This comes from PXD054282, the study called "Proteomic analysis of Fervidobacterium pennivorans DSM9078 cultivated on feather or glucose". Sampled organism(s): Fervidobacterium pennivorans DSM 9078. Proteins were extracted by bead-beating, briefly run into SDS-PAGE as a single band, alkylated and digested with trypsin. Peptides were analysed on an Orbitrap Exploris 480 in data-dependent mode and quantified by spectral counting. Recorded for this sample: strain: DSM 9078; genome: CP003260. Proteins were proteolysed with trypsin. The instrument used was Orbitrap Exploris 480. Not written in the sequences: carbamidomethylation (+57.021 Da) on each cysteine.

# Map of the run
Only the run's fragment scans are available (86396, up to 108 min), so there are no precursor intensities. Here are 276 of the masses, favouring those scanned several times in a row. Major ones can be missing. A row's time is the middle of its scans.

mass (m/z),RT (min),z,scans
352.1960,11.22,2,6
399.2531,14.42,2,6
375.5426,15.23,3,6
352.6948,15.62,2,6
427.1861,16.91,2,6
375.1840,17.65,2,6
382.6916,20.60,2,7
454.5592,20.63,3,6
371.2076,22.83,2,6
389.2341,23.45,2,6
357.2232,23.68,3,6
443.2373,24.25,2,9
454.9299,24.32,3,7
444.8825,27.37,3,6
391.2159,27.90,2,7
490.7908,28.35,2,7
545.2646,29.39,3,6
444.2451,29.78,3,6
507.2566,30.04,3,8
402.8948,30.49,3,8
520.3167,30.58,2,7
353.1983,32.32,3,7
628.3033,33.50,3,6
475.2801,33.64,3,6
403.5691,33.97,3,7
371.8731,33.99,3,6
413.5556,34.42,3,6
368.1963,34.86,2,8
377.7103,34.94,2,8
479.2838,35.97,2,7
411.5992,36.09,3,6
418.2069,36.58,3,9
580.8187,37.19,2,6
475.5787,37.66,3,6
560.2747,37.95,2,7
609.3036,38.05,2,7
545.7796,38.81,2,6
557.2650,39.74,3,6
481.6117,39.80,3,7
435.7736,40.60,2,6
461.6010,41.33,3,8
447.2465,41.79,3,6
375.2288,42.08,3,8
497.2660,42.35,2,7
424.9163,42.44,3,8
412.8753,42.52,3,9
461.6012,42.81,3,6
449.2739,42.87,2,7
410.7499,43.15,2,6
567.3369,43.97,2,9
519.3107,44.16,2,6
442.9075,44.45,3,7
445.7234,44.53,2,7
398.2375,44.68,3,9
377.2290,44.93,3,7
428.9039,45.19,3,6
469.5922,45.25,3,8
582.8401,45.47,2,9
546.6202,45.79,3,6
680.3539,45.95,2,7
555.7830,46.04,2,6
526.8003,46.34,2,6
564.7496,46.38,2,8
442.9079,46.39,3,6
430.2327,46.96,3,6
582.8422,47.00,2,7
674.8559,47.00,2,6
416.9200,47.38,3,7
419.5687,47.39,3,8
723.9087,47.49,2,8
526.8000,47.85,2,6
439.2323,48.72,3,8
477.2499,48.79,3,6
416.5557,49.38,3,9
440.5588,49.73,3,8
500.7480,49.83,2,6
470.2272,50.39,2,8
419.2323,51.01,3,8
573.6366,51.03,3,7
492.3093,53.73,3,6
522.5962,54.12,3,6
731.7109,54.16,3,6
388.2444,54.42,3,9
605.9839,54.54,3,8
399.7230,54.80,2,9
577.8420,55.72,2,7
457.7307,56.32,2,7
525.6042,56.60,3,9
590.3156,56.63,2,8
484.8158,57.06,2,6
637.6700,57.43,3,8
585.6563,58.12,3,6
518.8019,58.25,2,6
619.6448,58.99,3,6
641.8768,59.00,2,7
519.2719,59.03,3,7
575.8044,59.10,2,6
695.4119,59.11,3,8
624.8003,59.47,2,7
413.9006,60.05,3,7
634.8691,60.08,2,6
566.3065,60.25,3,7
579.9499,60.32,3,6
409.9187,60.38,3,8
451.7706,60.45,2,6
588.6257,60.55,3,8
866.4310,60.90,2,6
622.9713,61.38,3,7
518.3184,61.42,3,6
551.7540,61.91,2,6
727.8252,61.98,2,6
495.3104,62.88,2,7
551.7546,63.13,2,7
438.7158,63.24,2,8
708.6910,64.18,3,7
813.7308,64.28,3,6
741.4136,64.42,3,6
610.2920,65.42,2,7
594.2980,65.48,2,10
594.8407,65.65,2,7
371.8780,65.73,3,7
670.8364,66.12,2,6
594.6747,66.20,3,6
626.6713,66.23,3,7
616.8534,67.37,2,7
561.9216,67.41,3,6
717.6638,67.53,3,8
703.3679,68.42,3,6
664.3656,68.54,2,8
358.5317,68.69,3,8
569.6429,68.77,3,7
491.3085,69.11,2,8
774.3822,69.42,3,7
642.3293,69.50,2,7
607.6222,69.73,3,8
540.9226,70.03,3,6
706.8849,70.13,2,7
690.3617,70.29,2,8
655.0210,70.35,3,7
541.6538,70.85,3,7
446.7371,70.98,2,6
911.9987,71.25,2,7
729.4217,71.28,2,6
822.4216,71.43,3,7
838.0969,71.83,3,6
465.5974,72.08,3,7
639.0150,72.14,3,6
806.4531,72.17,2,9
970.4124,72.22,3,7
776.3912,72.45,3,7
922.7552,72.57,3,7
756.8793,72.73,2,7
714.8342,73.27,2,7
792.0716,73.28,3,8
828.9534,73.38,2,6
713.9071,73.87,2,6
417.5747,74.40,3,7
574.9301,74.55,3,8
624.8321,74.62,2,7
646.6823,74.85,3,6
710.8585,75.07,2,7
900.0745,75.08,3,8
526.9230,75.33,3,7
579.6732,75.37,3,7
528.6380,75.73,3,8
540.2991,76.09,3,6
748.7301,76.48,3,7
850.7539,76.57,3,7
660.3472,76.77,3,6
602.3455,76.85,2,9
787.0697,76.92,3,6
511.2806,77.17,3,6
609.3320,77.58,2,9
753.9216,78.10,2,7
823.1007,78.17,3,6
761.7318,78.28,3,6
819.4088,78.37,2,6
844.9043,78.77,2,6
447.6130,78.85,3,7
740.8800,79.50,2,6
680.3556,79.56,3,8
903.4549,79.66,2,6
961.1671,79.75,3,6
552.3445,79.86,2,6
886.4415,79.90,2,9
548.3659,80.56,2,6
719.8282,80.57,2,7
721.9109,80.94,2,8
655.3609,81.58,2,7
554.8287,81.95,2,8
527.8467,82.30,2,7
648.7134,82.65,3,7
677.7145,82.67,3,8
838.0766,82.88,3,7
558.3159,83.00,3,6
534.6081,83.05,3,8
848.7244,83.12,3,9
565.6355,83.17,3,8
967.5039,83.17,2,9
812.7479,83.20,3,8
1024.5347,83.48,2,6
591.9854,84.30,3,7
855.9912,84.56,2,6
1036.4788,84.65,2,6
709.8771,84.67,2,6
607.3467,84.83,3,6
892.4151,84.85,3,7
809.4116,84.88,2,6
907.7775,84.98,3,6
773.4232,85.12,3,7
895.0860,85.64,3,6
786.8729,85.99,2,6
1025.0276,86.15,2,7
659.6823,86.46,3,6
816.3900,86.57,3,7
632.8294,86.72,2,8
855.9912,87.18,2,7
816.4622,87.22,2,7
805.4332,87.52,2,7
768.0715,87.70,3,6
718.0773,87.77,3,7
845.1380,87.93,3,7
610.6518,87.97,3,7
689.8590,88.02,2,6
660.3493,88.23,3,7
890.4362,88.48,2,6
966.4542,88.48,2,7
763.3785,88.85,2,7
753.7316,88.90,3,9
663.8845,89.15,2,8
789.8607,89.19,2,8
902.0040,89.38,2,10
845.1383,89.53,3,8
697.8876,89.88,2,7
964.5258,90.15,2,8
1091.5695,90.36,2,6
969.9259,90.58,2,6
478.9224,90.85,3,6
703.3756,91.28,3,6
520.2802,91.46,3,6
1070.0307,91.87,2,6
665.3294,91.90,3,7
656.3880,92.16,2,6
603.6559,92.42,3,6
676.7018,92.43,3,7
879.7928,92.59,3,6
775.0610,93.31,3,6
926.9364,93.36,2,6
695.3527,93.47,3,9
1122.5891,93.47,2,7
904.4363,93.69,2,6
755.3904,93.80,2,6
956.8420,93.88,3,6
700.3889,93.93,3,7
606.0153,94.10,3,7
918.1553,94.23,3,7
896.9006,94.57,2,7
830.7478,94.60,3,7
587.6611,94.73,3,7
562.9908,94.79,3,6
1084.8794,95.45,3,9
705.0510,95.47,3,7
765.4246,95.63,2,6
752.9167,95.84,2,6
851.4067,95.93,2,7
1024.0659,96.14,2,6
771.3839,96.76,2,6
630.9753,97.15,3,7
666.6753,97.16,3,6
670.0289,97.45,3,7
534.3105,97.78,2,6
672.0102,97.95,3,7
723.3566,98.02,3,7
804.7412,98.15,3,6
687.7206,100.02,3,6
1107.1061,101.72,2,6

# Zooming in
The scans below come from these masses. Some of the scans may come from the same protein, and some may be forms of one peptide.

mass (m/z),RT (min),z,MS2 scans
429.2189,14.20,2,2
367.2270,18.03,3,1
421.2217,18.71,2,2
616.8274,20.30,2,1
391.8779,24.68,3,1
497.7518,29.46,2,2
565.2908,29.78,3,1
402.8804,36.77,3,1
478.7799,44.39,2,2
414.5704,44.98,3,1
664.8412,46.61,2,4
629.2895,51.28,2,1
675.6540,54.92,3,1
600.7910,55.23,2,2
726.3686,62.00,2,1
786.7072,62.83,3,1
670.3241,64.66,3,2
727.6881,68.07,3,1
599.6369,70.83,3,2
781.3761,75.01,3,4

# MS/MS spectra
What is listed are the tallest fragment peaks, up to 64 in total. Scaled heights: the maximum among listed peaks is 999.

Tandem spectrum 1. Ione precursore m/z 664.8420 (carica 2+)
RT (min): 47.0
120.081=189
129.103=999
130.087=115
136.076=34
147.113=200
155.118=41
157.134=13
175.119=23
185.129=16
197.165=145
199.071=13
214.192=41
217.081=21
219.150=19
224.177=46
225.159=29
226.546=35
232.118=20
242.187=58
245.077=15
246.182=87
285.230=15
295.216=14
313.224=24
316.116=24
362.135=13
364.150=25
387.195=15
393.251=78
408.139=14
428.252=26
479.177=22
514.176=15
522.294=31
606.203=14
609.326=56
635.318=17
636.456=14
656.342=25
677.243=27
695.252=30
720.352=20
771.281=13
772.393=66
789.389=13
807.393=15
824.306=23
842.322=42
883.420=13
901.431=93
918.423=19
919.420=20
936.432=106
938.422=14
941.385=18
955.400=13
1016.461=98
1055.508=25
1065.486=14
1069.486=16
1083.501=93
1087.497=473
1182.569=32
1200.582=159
Peptide candidates:
1. KIADEYSEFVK, probability 0.99
Fragment annotation: 120.081 immonium F, 129.103 y1-18, 130.087 y1-17, 136.076 immonium Y, 147.113 y1, 157.134 int(IA-28), 185.129 int(IA), 199.071 int(SE-18), 214.192 a2, 217.081 int(SE), 224.177 b2-18, 225.159 b2-17, 242.187 b2, 245.077 int(DE), 246.182 y2, 285.230 a3, 295.216 b3-18, 313.224 b3, 316.116 int(ADE), 364.150 int(SEF), 393.251 y3, 408.139 int(DEY), 428.252 b4, 479.177 int(ADEY), 522.294 y4, 609.326 y5, 720.352 b6, 772.393 y6, 807.393 b7, 883.420 y7-18, 901.431 y7, 918.423 b8-18, 919.420 b8-18 M+1, 936.432 b8, 1016.461 y8, 1055.508 a9, 1065.486 b9-18, 1069.486 y9-18, 1083.501 b9, 1087.497 y9, 1182.569 b10, 1200.582 y10

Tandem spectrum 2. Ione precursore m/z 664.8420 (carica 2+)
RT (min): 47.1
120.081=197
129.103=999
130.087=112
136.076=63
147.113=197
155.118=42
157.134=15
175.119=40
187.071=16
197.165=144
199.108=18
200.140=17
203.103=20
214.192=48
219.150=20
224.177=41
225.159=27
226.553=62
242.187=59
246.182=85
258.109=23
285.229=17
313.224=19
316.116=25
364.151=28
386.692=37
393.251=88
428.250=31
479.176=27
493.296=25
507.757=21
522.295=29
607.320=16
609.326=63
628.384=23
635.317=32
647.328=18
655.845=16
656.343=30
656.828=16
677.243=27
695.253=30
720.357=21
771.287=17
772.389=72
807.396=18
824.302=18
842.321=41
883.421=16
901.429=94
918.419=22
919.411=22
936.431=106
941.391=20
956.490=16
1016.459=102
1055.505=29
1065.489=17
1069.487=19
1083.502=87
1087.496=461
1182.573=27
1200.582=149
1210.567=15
The same precursor as scan 1 and at about the same time. Shared peaks include scan 1's y3, y4, y5, y6, y7, y8, y9 and y10.
Peptide candidates:
1. KIADEYSEFVK, probability 0.99
Fragment annotation: 120.081 immonium F, 129.103 y1-18, 130.087 y1-17, 136.076 immonium Y, 147.113 y1, 187.071 int(AD), 214.192 a2, 224.177 b2-18, 225.159 b2-17, 242.187 b2, 246.182 y2, 285.229 a3, 313.224 b3, 316.116 int(ADE), 364.151 int(SEF), 393.251 y3, 428.250 b4, 479.176 int(ADEY), 522.295 y4, 609.326 y5, 720.357 b6, 772.389 y6, 807.396 b7, 883.421 y7-18, 901.429 y7, 918.419 b8-18, 919.411 b8-17, 936.431 b8, 1016.459 y8, 1055.505 a9, 1065.489 b9-18, 1069.487 y9-18, 1083.502 b9, 1087.496 y9, 1182.573 b10, 1200.582 y10

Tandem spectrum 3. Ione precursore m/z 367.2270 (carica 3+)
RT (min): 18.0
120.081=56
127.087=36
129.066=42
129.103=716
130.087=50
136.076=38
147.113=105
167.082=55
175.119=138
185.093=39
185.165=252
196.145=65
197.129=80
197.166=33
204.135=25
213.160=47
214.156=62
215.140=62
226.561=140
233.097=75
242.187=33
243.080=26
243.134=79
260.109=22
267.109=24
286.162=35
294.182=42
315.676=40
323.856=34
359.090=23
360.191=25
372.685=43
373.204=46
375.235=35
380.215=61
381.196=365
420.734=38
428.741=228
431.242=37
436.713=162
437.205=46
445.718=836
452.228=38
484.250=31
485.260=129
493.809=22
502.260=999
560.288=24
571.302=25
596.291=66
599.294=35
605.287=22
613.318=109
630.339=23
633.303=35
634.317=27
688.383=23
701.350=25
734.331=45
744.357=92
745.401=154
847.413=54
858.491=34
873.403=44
Peptide candidates:
1. LKIGKEHFK, probability 0.90
Fragment annotation: 120.081 immonium F, 129.103 y1-18, 130.087 y1-17, 147.113 y1, 242.187 b2, 294.182 y2, 373.204 y6^2+, 431.242 y3, 560.288 y4, 688.383 y5, 745.401 y6, 858.491 y7

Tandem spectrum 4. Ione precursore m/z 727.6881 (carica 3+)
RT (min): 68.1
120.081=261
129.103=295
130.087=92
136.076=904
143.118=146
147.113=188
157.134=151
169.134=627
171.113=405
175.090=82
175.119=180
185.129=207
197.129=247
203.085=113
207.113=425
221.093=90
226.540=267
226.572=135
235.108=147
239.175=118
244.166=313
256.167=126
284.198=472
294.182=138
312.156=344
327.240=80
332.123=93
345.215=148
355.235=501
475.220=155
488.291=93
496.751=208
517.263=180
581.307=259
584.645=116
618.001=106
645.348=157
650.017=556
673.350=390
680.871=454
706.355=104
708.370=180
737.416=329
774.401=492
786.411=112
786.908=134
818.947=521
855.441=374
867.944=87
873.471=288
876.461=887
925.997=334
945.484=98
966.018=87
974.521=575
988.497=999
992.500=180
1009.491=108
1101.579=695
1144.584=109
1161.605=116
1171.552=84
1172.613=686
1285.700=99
Peptide candidates:
1. YGM(ox)ELHDLTIHFANTQFK, probability 0.90
Fragment annotation: 120.081 immonium F, 129.103 y1-18, 130.087 y1-17, 136.076 immonium Y, 147.113 y1, 203.085 b2-18, 221.093 b2, 294.182 y2, 496.751 y8^2+, 706.355 parent-64^3+, 708.370 y6, 786.411 y13^2+, 786.908 y13^2+ M+1, 855.441 y7, 992.500 y8, 1009.491 y17^2+, 1171.552 b10-18

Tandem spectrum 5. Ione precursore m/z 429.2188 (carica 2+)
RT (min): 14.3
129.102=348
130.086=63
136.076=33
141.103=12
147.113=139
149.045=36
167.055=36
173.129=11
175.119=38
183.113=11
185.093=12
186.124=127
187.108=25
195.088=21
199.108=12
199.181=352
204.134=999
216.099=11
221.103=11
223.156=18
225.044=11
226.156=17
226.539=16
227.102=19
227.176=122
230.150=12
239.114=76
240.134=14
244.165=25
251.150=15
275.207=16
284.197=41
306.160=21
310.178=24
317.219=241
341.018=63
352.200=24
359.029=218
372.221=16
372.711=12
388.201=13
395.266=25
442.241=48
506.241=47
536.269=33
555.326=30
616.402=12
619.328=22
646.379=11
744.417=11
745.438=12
Peptide candidates:
1. THIPM(ox)SR, probability 0.90
Fragment annotation: 175.119 y1, 221.103 b2-18, 239.114 b2, 352.200 b3, 442.241 y4-64, 506.241 y4, 555.326 y5-64, 619.328 y5

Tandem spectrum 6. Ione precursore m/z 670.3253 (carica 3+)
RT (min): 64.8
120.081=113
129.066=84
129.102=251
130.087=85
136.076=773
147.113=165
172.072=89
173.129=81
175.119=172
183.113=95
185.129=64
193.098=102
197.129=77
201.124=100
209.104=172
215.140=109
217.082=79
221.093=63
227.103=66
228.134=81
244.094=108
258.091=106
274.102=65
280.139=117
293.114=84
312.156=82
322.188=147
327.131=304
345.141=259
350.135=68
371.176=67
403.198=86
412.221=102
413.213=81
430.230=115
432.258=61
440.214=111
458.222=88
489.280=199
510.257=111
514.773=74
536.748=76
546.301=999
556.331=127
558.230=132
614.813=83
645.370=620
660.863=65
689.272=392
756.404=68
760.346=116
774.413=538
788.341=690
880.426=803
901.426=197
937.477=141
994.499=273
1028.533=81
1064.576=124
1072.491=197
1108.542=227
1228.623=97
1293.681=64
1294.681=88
Peptide candidates:
1. AHAYDMVINGYEVGGGSIR, probability 0.99
Fragment annotation: 136.076 immonium Y, 172.072 int(NG), 173.129 int(SI-28), 175.119 y1, 183.113 int(SI-18), 193.098 int(GY-28), 201.124 int(SI), 209.104 b2, 221.093 int(GY), 228.134 int(IN), 280.139 b3, 293.114 int(YE), 345.141 b6^2+, 350.135 int(AYD), 432.258 y4, 489.280 y5, 536.748 b10^2+, 546.301 y6, 558.230 b5, 645.370 y7, 689.272 b6, 756.404 y8-18, 760.346 a7, 774.413 y8, 788.341 b7, 901.426 b8, 937.477 y9, 994.499 y10, 1072.491 b10, 1108.542 y11

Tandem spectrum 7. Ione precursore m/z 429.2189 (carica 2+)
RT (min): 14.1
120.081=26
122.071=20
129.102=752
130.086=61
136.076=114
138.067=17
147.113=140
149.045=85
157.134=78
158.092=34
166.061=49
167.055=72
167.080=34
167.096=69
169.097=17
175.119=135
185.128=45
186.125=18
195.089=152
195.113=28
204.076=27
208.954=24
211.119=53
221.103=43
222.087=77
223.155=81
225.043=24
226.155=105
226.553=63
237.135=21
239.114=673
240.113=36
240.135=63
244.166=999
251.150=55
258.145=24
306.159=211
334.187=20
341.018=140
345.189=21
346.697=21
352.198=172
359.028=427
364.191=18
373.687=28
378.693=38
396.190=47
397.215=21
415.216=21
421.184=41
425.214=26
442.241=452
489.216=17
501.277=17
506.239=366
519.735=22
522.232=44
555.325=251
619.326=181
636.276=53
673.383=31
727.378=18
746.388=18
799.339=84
Same precursor as scan 5 and at about the same time. The peaks in common include that scan's b2, b3, y1, y4 and y5.
Peptide candidates:
1. THIPM(ox)SR, probability 0.95
Fragment annotation: 158.092 y1-17, 175.119 y1, 211.119 a2, 221.103 b2-18, 239.114 b2, 334.187 b3-18, 345.189 y3-64, 346.697 y6-64^2+, 352.198 b3, 378.693 y6^2+, 442.241 y4-64, 489.216 y4-17, 506.239 y4, 555.325 y5-64, 619.326 y5
Probably mixed in: TKEKYNTDMR/3 at m/z 429.21, with 306.159 y2, 421.184 y3, 522.232 y4, 636.276 y5, 799.339 y6

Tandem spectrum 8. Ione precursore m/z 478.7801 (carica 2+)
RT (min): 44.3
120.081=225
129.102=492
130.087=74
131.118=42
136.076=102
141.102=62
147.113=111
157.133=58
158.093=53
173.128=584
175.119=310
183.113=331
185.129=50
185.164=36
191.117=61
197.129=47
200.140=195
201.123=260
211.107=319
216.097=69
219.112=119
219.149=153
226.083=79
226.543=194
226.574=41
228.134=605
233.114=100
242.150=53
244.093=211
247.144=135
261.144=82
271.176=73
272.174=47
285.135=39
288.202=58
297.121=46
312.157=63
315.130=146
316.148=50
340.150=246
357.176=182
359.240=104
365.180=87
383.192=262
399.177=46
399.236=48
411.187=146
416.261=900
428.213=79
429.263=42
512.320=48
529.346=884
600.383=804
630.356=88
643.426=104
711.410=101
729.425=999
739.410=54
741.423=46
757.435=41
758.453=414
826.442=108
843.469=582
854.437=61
Peptide candidates:
1. LNEALGALR, probability 0.99
Fragment annotation: 157.133 int(AL-28), 158.093 y1-17, 175.119 y1, 185.129 int(AL), 200.140 a2, 211.107 b2-17, 216.097 int(NE-28), 226.083 int(NE-18), 228.134 b2, 242.150 int(ALG), 244.093 int(NE), 271.176 y2-17, 288.202 y2, 297.121 int(NEA-18), 315.130 int(NEA), 340.150 b3-17, 357.176 b3, 359.240 y3, 399.236 y4-17, 411.187 b4-17, 416.261 y4, 428.213 b4, 512.320 y5-17, 529.346 y5, 600.383 y6, 711.410 y7-18, 729.425 y7, 826.442 y8-17, 843.469 y8

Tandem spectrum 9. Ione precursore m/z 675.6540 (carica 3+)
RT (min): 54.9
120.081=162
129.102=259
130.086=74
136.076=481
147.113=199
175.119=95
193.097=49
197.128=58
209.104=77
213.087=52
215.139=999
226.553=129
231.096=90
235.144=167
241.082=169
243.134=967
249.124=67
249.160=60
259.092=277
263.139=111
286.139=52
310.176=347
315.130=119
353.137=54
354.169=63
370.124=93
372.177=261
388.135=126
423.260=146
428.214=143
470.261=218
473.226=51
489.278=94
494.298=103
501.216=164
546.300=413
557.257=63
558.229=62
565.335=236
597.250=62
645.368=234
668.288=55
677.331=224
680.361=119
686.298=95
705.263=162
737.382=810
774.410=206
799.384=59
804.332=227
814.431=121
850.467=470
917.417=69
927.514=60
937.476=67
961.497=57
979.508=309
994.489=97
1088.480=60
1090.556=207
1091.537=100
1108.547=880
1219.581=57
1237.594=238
Compared with scan 6, the neutral mass is about 15.99 Da heavier. The peaks in common include that scan's y1, y5, y6, y7, y8, y9, y10 and y11. Shifted by that mass, divided by the ion's charge: that scan's b6 to 705.263, b6^2+ to 353.137, b7 to 804.332, b8 to 917.417, b10 to 1088.480.
Peptide candidates:
1. AHAYDM(ox)VINGYEVGGGSIR, probability 0.99
Fragment annotation: 136.076 immonium Y, 175.119 y1, 209.104 b2, 286.139 int(EVG), 353.137 b6^2+, 489.278 y5, 546.300 y6, 558.229 b5, 645.368 y7, 705.263 b6, 774.410 y8, 804.332 b7, 917.417 b8, 937.476 y9, 994.489 y10, 1088.480 b10, 1108.547 y11
Probably mixed in: IEEELGDAAIYK/2 at m/z 675.84, with 147.113 y1, 243.134 b2, 310.176 y2, 372.177 b3, 423.260 y3, 494.298 y4, 501.216 b4, 565.335 y5, 680.361 y6, 737.382 y7, 850.467 y8, 979.508 y9, 1237.594 y11

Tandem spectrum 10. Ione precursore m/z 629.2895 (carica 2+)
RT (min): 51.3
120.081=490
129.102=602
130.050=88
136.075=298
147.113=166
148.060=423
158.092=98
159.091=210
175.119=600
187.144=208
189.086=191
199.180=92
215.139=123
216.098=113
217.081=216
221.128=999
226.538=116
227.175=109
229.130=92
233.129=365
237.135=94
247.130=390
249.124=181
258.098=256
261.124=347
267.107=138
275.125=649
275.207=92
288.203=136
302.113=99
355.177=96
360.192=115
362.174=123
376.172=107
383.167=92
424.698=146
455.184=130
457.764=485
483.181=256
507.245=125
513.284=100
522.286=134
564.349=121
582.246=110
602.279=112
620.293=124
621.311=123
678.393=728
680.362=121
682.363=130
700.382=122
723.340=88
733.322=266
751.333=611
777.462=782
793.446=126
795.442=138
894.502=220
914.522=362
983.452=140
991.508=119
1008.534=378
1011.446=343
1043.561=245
Peptide candidates:
1. HHPFTMPYVE, probability 0.99
Fragment annotation: 120.081 immonium F, 130.050 y1-18, 136.075 immonium Y, 148.060 y1, 247.130 y2, 275.125 b2, 360.192 int(PYV), 376.172 b6^2+, 424.698 b7^2+, 507.245 y4, 602.279 b5-18, 620.293 b5, 723.340 a6, 733.322 b6-18, 751.333 b6, 983.452 y8, 1011.446 b8

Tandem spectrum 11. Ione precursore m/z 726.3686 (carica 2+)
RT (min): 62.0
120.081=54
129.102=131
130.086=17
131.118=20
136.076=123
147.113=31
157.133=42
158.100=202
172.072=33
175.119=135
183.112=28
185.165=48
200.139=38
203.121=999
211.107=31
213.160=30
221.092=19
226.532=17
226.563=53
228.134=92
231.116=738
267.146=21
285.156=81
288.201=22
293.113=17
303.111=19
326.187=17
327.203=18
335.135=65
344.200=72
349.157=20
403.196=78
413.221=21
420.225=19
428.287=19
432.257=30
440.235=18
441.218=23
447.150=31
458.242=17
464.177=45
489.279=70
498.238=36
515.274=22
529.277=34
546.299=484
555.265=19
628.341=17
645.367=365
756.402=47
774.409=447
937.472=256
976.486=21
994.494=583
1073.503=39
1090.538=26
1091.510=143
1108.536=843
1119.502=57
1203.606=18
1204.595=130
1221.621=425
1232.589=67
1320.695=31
Against scan 6, this peptide measures about 557.23 Da lighter. Shared peaks include scan 6's y4, y5, y6, y7, y8, y9, y10 and y11. Shifted by that mass: that scan's b7 to 231.116 (b2 here), b8 to 344.200 (b3 here).
Peptide candidates:
1. MVINGYEVGGGSIR, probability 0.99
Fragment annotation: 136.076 immonium Y, 172.072 int(NG), 175.119 y1, 185.165 int(VI-28), 200.139 int(IN-28), 203.121 a2, 213.160 int(VI), 221.092 int(GY), 228.134 int(IN), 231.116 b2, 285.156 int(ING), 288.201 y2, 293.113 int(YE), 326.187 b3-18, 327.203 int(VIN), 335.135 int(NGY), 344.200 b3, 432.257 y4, 440.235 b4-18, 441.218 b4-17, 458.242 b4, 464.177 int(NGYE), 489.279 y5, 498.238 b5-17, 529.277 y6-17, 546.299 y6, 628.341 y7-17, 645.367 y7, 756.402 y8-18, 774.409 y8, 937.472 y9, 976.486 y10-18, 994.494 y10, 1091.510 y11-17, 1108.536 y11, 1203.606 y12-18, 1204.595 y12-17, 1221.621 y12, 1320.695 y13

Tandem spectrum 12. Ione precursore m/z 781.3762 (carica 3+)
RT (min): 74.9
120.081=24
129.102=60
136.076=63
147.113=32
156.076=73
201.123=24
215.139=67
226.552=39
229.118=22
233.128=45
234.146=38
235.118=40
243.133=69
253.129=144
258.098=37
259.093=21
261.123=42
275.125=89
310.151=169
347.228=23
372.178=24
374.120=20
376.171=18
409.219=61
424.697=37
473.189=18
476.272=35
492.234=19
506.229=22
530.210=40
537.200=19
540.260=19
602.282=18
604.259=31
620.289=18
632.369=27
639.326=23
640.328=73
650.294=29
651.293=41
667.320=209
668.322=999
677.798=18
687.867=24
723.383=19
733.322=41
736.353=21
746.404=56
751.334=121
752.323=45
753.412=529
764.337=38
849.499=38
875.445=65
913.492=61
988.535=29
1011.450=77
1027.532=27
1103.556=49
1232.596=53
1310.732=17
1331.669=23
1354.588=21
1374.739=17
Against scan 10, the neutral mass is about 1084.54 Da heavier. Shared peaks include that scan's b2, b5, b6, b6^2+, b7^2+ and b8. Moved by the same mass: scan 10's y1 to 1232.596 (y11 here), y2 to 1331.669 (y12 here).
Peptide candidates:
1. HHPFTMPYVEDLENGVELSK, probability 0.99
Fragment annotation: 120.081 immonium F, 129.102 y1-18, 136.076 immonium Y, 147.113 y1, 234.146 y2, 275.125 b2, 347.228 y3, 372.178 b3, 376.171 b6^2+, 424.697 b7^2+, 476.272 y4, 506.229 b8^2+, 602.282 b5-18, 604.259 int(PYVED), 620.289 b5, 677.798 b11^2+, 733.322 b6-18, 746.404 y7, 751.334 b6, 875.445 y8, 988.535 y9, 1011.450 b8, 1103.556 y10, 1232.596 y11, 1331.669 y12, 1354.588 b11

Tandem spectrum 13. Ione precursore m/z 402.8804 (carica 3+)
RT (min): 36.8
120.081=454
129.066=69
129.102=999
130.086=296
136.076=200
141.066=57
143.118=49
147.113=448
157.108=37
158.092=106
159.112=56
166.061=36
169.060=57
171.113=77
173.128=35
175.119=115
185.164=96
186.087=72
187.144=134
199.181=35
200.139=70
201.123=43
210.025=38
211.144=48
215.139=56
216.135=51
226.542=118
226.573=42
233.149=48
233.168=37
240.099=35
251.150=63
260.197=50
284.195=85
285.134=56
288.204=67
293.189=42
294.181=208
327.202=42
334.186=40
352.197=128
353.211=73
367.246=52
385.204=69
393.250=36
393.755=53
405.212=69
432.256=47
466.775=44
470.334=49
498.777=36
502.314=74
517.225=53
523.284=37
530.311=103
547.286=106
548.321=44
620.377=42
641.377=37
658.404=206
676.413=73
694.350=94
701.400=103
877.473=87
Peptide candidates:
1. TIHFANTQFK, probability 0.99
Fragment annotation: 120.081 immonium F, 129.102 y1-18, 130.086 y1-17, 147.113 y1, 187.144 a2, 215.139 b2, 294.181 y2, 334.186 b3-18, 352.197 b3, 405.212 y3-17, 523.284 y4

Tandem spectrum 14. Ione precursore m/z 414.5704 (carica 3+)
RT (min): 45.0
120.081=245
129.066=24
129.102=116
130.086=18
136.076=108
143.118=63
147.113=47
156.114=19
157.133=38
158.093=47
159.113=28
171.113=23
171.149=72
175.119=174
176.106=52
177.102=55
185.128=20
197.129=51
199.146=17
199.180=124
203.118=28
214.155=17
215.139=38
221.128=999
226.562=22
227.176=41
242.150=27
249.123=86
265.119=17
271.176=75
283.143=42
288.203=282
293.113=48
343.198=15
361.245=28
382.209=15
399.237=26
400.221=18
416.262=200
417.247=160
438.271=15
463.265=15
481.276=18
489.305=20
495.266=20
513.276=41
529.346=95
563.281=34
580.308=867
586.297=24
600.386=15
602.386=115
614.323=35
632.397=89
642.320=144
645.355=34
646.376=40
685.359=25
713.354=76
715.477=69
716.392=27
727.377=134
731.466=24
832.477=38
Compared with scan 8, the neutral mass is about 285.14 Da heavier. Recurring here: that scan's y1, y2, y4, y5 and y6. Shifted by that mass: scan 8's b2 to 513.276 (b4 here), b3 to 642.320 (b5 here), b4 to 713.354 (b6 here).
Peptide candidates:
1. ERLNEALGALR, probability 0.99
Fragment annotation: 158.093 y1-17, 175.119 y1, 242.150 int(ALG), 271.176 y2-17, 288.203 y2, 382.209 b3-17, 399.237 b3, 416.262 y4, 495.266 b4-18, 513.276 b4, 529.346 y5, 600.386 y6, 614.323 a5, 642.320 b5, 685.359 a6, 713.354 b6

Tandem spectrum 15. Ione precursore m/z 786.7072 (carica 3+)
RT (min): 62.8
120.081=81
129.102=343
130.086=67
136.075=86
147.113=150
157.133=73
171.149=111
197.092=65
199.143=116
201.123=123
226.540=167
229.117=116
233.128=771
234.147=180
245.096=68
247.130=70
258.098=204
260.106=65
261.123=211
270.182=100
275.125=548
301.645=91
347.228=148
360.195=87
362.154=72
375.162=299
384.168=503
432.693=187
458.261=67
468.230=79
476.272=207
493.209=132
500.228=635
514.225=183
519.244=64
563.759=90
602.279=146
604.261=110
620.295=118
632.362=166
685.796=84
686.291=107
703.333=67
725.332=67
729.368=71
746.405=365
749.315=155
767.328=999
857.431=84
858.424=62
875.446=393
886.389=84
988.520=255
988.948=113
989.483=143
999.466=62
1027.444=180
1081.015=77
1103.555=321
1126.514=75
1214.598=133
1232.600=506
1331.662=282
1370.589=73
Relative to scan 12, the neutral mass is about 15.99 Da heavier. The peaks in common include that scan's y3, y4, y7, y8, y9, y10, y11 and y12. Shifted by that mass, divided by the ion's charge: scan 12's b6 to 767.328, b6^2+ to 384.168, b7^2+ to 432.693, b8 to 1027.444, b8^2+ to 514.225.
Peptide candidates:
1. HHPFTM(ox)PYVEDLENGVELSK, probability 0.99
Fragment annotation: 120.081 immonium F, 129.102 y1-18, 130.086 y1-17, 136.075 immonium Y, 147.113 y1, 201.123 int(LS), 229.117 int(VE), 233.128 int(PY-28), 234.147 y2, 245.096 int(M(ox)P), 247.130 a2, 261.123 int(PY), 275.125 b2, 301.645 b5-18^2+, 347.228 y3, 375.162 b6-18^2+, 384.168 b6^2+, 432.693 b7^2+, 458.261 y4-18, 476.272 y4, 493.209 int(PFTM(ox)), 514.225 b8^2+, 519.244 b4, 563.759 b9^2+, 602.279 b5-18, 604.261 int(PYVED), 620.295 b5, 632.362 y6, 685.796 b11^2+, 703.333 b6-64, 746.405 y7, 749.315 b6-18, 767.328 b6, 857.431 y8-18, 858.424 y8-17, 875.446 y8, 988.520 y9, 1027.444 b8, 1103.555 y10, 1126.514 b9, 1214.598 y11-18, 1232.600 y11, 1331.662 y12, 1370.589 b11

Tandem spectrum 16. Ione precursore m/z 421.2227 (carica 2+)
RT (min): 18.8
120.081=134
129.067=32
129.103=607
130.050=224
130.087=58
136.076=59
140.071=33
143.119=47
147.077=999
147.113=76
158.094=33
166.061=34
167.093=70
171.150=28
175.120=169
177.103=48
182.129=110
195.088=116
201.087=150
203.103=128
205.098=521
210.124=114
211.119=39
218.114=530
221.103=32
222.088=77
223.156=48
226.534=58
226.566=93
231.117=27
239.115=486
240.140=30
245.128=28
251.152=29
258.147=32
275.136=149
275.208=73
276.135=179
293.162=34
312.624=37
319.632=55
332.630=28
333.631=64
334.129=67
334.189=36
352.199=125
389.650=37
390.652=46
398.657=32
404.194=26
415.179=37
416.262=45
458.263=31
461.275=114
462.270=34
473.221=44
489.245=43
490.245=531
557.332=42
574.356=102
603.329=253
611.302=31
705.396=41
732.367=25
Against scan 5, this peptide measures about 15.99 Da lighter. The peaks in common include scan 5's b2, b3 and y1. Moved by the same mass: scan 5's y4 to 490.245, y5 to 603.329.
Peptide candidates:
1. THIPMSR, probability 0.80
2. another sequence or form, probability 0.20
Fragment annotation: 158.094 y1-17, 175.120 y1, 211.119 a2, 221.103 b2-18, 239.115 b2, 245.128 y2-17, 293.162 y5-18^2+, 334.189 b3-18, 352.199 b3, 473.221 y4-17, 490.245 y4, 603.329 y5
Probably mixed in: VKETVMLGEKK/3 at m/z 421.25, with 147.113 y1, 275.208 y2, 458.263 b4, 461.275 y4, 557.332 b5, 574.356 y5, 705.396 y6

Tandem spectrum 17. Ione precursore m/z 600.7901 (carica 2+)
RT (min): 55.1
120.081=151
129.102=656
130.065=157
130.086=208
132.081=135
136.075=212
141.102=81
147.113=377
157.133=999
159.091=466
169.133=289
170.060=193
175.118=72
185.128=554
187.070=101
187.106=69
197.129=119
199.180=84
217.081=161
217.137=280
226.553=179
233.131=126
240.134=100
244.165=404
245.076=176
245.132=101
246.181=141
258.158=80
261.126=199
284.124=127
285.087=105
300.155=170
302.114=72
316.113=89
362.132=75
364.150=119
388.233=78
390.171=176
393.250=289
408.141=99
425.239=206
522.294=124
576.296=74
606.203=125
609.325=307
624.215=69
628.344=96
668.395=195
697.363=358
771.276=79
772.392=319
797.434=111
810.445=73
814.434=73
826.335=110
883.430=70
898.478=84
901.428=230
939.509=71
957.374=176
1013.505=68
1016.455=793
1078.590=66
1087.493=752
Relative to scan 1, the neutral mass is about 128.10 Da lighter. Shared peaks include that scan's y2, y3, y4, y5, y6, y7, y8 and y9. Shifted by that mass: that scan's b4 to 300.155 (b3 here).
Peptide candidates:
1. IADEYSEFVK, probability 0.99
Fragment annotation: 120.081 immonium F, 129.102 y1-18, 130.086 y1-17, 136.075 immonium Y, 147.113 y1, 157.133 a2, 185.128 b2, 187.070 int(AD), 217.081 int(SE), 245.076 int(DE), 246.181 y2, 300.155 b3, 316.113 int(ADE), 364.150 int(SEF), 393.250 y3, 408.141 int(DEY), 522.294 y4, 609.325 y5, 772.392 y6, 901.428 y7, 1016.455 y8, 1087.493 y9

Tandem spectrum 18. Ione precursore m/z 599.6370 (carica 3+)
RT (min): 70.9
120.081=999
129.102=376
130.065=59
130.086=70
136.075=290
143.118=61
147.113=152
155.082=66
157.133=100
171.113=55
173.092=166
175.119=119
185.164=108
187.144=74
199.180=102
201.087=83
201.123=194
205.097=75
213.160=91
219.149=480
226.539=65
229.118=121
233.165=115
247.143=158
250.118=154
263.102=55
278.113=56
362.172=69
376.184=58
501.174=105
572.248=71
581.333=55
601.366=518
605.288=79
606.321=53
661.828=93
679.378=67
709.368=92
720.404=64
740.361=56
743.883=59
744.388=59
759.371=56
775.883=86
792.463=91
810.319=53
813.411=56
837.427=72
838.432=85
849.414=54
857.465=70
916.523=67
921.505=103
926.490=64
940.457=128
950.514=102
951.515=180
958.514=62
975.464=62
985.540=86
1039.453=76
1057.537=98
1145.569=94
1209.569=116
Peptide candidates:
1. VFDIIGLTKEEM(ox)EEK, probability 0.99
Fragment annotation: 120.081 immonium F, 129.102 y1-18, 130.086 y1-17, 147.113 y1, 219.149 a2, 247.143 b2, 362.172 b3, 376.184 int(FDI), 605.288 y10^2+, 661.828 y11^2+, 709.368 y12-18^2+, 743.883 y13-64^2+, 744.388 y13-64^2+ M+1, 775.883 y13^2+, 810.319 y6, 849.414 y14^2+, 975.464 y8-64, 1039.453 y8, 1145.569 y10-64, 1209.569 y10

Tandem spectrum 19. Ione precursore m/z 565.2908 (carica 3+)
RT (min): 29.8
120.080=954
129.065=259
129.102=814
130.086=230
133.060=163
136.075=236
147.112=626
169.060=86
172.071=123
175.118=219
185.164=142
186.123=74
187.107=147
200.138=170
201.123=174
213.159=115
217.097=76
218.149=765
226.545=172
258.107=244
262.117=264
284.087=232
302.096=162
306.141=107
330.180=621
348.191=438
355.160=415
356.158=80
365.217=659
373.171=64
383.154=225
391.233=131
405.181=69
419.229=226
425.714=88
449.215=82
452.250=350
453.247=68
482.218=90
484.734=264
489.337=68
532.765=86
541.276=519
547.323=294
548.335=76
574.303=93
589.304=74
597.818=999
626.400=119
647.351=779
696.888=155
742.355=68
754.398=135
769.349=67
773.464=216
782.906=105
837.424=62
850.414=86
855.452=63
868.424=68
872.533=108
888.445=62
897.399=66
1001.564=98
Peptide candidates:
1. EGDVVILAAHDNRER, probability 0.99
Fragment annotation: 169.060 b2-18, 175.118 y1, 284.087 b3-18, 302.096 b3, 383.154 b4-18, 405.181 y6-17^2+, 449.215 y7^2+, 482.218 b5-18, 484.734 y8^2+, 532.765 y9-17^2+, 541.276 y9^2+, 574.303 y4, 589.304 y10-17^2+, 597.818 y10^2+, 647.351 y11^2+, 696.888 y12^2+, 754.398 y13^2+, 782.906 y14^2+

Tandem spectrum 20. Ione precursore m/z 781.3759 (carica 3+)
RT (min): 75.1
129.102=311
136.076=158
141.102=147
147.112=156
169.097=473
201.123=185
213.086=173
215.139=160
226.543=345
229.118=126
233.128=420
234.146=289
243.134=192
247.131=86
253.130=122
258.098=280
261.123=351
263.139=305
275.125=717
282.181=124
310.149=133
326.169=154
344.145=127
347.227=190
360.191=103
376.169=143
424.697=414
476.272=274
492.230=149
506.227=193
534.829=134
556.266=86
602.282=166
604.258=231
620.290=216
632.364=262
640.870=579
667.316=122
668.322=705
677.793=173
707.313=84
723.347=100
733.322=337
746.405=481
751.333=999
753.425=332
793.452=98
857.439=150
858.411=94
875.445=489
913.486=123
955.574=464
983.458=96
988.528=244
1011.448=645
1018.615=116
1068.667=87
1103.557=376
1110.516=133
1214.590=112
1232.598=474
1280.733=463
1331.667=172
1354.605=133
Same precursor as scan 12 and at about the same time. The peaks in common include scan 12's y3, y4, y7, y8, y9, y10, y11 and y12.
Peptide candidates:
1. HHPFTMPYVEDLENGVELSK, probability 0.99
Fragment annotation: 129.102 y1-18, 136.076 immonium Y, 147.112 y1, 201.123 int(LS), 215.139 int(LE-28), 229.118 int(VE), 233.128 int(PY-28), 234.146 y2, 243.134 int(LE), 247.131 a2, 261.123 int(PY), 263.139 int(YV), 275.125 b2, 344.145 int(VED), 347.227 y3, 360.191 int(PYV), 376.169 b6^2+, 424.697 b7^2+, 476.272 y4, 506.227 b8^2+, 602.282 b5-18, 604.258 int(PYVED), 620.290 b5, 632.364 y6, 677.793 b11^2+, 733.322 b6-18, 746.405 y7, 751.333 b6, 857.439 y8-18, 858.411 y8-17, 875.445 y8, 983.458 a8, 988.528 y9, 1011.448 b8, 1103.557 y10, 1110.516 b9, 1214.590 y11-18, 1232.598 y11, 1331.667 y12

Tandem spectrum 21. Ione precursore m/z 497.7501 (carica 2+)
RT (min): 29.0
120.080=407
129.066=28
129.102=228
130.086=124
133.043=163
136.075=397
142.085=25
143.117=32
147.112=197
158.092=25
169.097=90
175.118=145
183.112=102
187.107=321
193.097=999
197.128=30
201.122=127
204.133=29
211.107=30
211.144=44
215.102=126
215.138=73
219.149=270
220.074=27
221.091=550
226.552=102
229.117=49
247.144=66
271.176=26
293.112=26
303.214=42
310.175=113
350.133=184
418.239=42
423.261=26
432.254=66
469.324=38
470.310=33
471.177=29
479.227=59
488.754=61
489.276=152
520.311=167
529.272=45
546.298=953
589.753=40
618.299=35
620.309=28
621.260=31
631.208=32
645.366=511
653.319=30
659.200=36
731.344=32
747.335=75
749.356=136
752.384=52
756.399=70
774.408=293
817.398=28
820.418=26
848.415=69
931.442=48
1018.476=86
Compared with scan 11, the neutral mass is about 457.24 Da lighter. Shared peaks include that scan's y1, y4, y5, y6, y7 and y8.
Peptide candidates:
1. GYEVGGGSIR, probability 0.99
Fragment annotation: 136.075 immonium Y, 158.092 y1-17, 175.118 y1, 183.112 int(SI-18), 193.097 a2, 201.122 int(SI), 211.107 int(EV-18), 221.091 b2, 229.117 int(EV), 271.176 y2-17, 293.112 int(YE), 350.133 b3, 432.254 y4, 489.276 y5, 529.272 y6-17, 546.298 y6, 645.366 y7, 756.399 y8-18, 774.408 y8

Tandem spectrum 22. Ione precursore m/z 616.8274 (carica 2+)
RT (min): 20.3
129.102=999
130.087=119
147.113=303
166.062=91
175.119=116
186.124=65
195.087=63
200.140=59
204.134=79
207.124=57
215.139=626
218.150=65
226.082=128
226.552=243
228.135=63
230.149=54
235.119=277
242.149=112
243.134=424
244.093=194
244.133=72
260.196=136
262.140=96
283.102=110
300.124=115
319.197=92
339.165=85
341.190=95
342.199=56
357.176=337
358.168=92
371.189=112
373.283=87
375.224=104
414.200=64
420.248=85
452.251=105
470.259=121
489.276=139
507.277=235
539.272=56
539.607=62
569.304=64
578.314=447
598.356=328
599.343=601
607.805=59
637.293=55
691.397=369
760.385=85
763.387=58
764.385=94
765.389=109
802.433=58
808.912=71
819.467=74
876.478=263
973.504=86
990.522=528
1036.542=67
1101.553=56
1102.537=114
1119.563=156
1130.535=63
Peptide candidates:
1. IENGQIASTTAK, probability 0.99
Fragment annotation: 129.102 y1-18, 130.087 y1-17, 147.113 y1, 200.140 y2-18, 215.139 a2, 218.150 y2, 226.082 int(EN-18), 242.149 int(QI), 243.134 b2, 244.093 int(EN), 319.197 y3, 339.165 b3-18, 357.176 b3, 414.200 b4, 420.248 y4, 507.277 y5, 578.314 y6, 691.397 y7, 802.433 y8-17, 876.478 y9, 990.522 y10, 1101.553 y11-18, 1102.537 y11-17, 1119.563 y11

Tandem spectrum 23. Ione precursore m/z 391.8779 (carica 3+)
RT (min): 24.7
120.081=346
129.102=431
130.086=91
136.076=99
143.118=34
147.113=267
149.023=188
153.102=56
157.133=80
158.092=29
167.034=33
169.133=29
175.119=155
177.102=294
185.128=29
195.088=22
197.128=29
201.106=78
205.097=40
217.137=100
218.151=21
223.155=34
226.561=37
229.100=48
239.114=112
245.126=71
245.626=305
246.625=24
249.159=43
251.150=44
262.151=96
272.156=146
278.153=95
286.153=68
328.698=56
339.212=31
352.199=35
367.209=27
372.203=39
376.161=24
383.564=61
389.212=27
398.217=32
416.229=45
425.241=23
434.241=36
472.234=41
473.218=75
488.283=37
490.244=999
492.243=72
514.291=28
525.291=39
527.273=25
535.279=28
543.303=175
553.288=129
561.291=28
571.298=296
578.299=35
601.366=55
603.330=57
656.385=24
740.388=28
Peptide candidates:
1. GFKTHIPMSR, probability 0.99
Fragment annotation: 120.081 immonium F, 158.092 y1-17, 175.119 y1, 177.102 a2, 201.106 int(PM-28), 205.097 b2, 223.155 int(HI-28), 229.100 int(PM), 239.114 int(TH), 245.126 y2-17, 245.626 y4^2+, 251.150 int(HI), 262.151 y2, 286.153 b5^2+, 352.199 int(THI), 367.209 int(KTH), 376.161 y3-17, 416.229 b4-18, 434.241 b4, 472.234 y4-18, 473.218 y4-17, 490.244 y4, 543.303 a5, 553.288 b5-18, 571.298 b5, 603.330 y5, 740.388 y6

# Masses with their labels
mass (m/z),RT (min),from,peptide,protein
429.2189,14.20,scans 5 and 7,THIPM(ox)SR,aspS
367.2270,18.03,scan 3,LKIGKEHFK,aspS
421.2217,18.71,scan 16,THIPMSR (uncertain),"aspS, if the peptide is right"
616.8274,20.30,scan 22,IENGQIASTTAK,aspS
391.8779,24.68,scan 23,GFKTHIPMSR,aspS
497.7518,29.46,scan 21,GYEVGGGSIR,aspS
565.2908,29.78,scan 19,EGDVVILAAHDNRER,aspS
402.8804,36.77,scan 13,TIHFANTQFK,aspS
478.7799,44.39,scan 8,LNEALGALR,aspS
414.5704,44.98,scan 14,ERLNEALGALR,aspS
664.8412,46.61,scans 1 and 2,KIADEYSEFVK,aspS
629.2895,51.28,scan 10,HHPFTMPYVE,aspS
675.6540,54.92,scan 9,AHAYDM(ox)VINGYEVGGGSIR,aspS
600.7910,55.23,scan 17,IADEYSEFVK,aspS
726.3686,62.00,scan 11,MVINGYEVGGGSIR,aspS
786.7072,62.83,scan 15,HHPFTM(ox)PYVEDLENGVELSK,aspS
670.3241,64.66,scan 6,AHAYDMVINGYEVGGGSIR,aspS
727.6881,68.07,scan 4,YGM(ox)ELHDLTIHFANTQFK,aspS
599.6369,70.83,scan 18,VFDIIGLTKEEM(ox)EEK,aspS
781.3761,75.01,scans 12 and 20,HHPFTMPYVEDLENGVELSK,aspS

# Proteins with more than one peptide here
- Scans 1, 2, 3, 4, 5, 6, 7, 8, 9, 10, 11, 12, 13, 14, 15, 17, 18, 19, 20, 21, 22 and 23: 17 peptides of Aspartate--tRNA ligase (aspS, H9UEJ4). These scans cover residues 287-304, 318-338, 350-361, 378-410, 438-457, 460-478 and 488-502 of its 573 residues. Scan 16 may belong here too.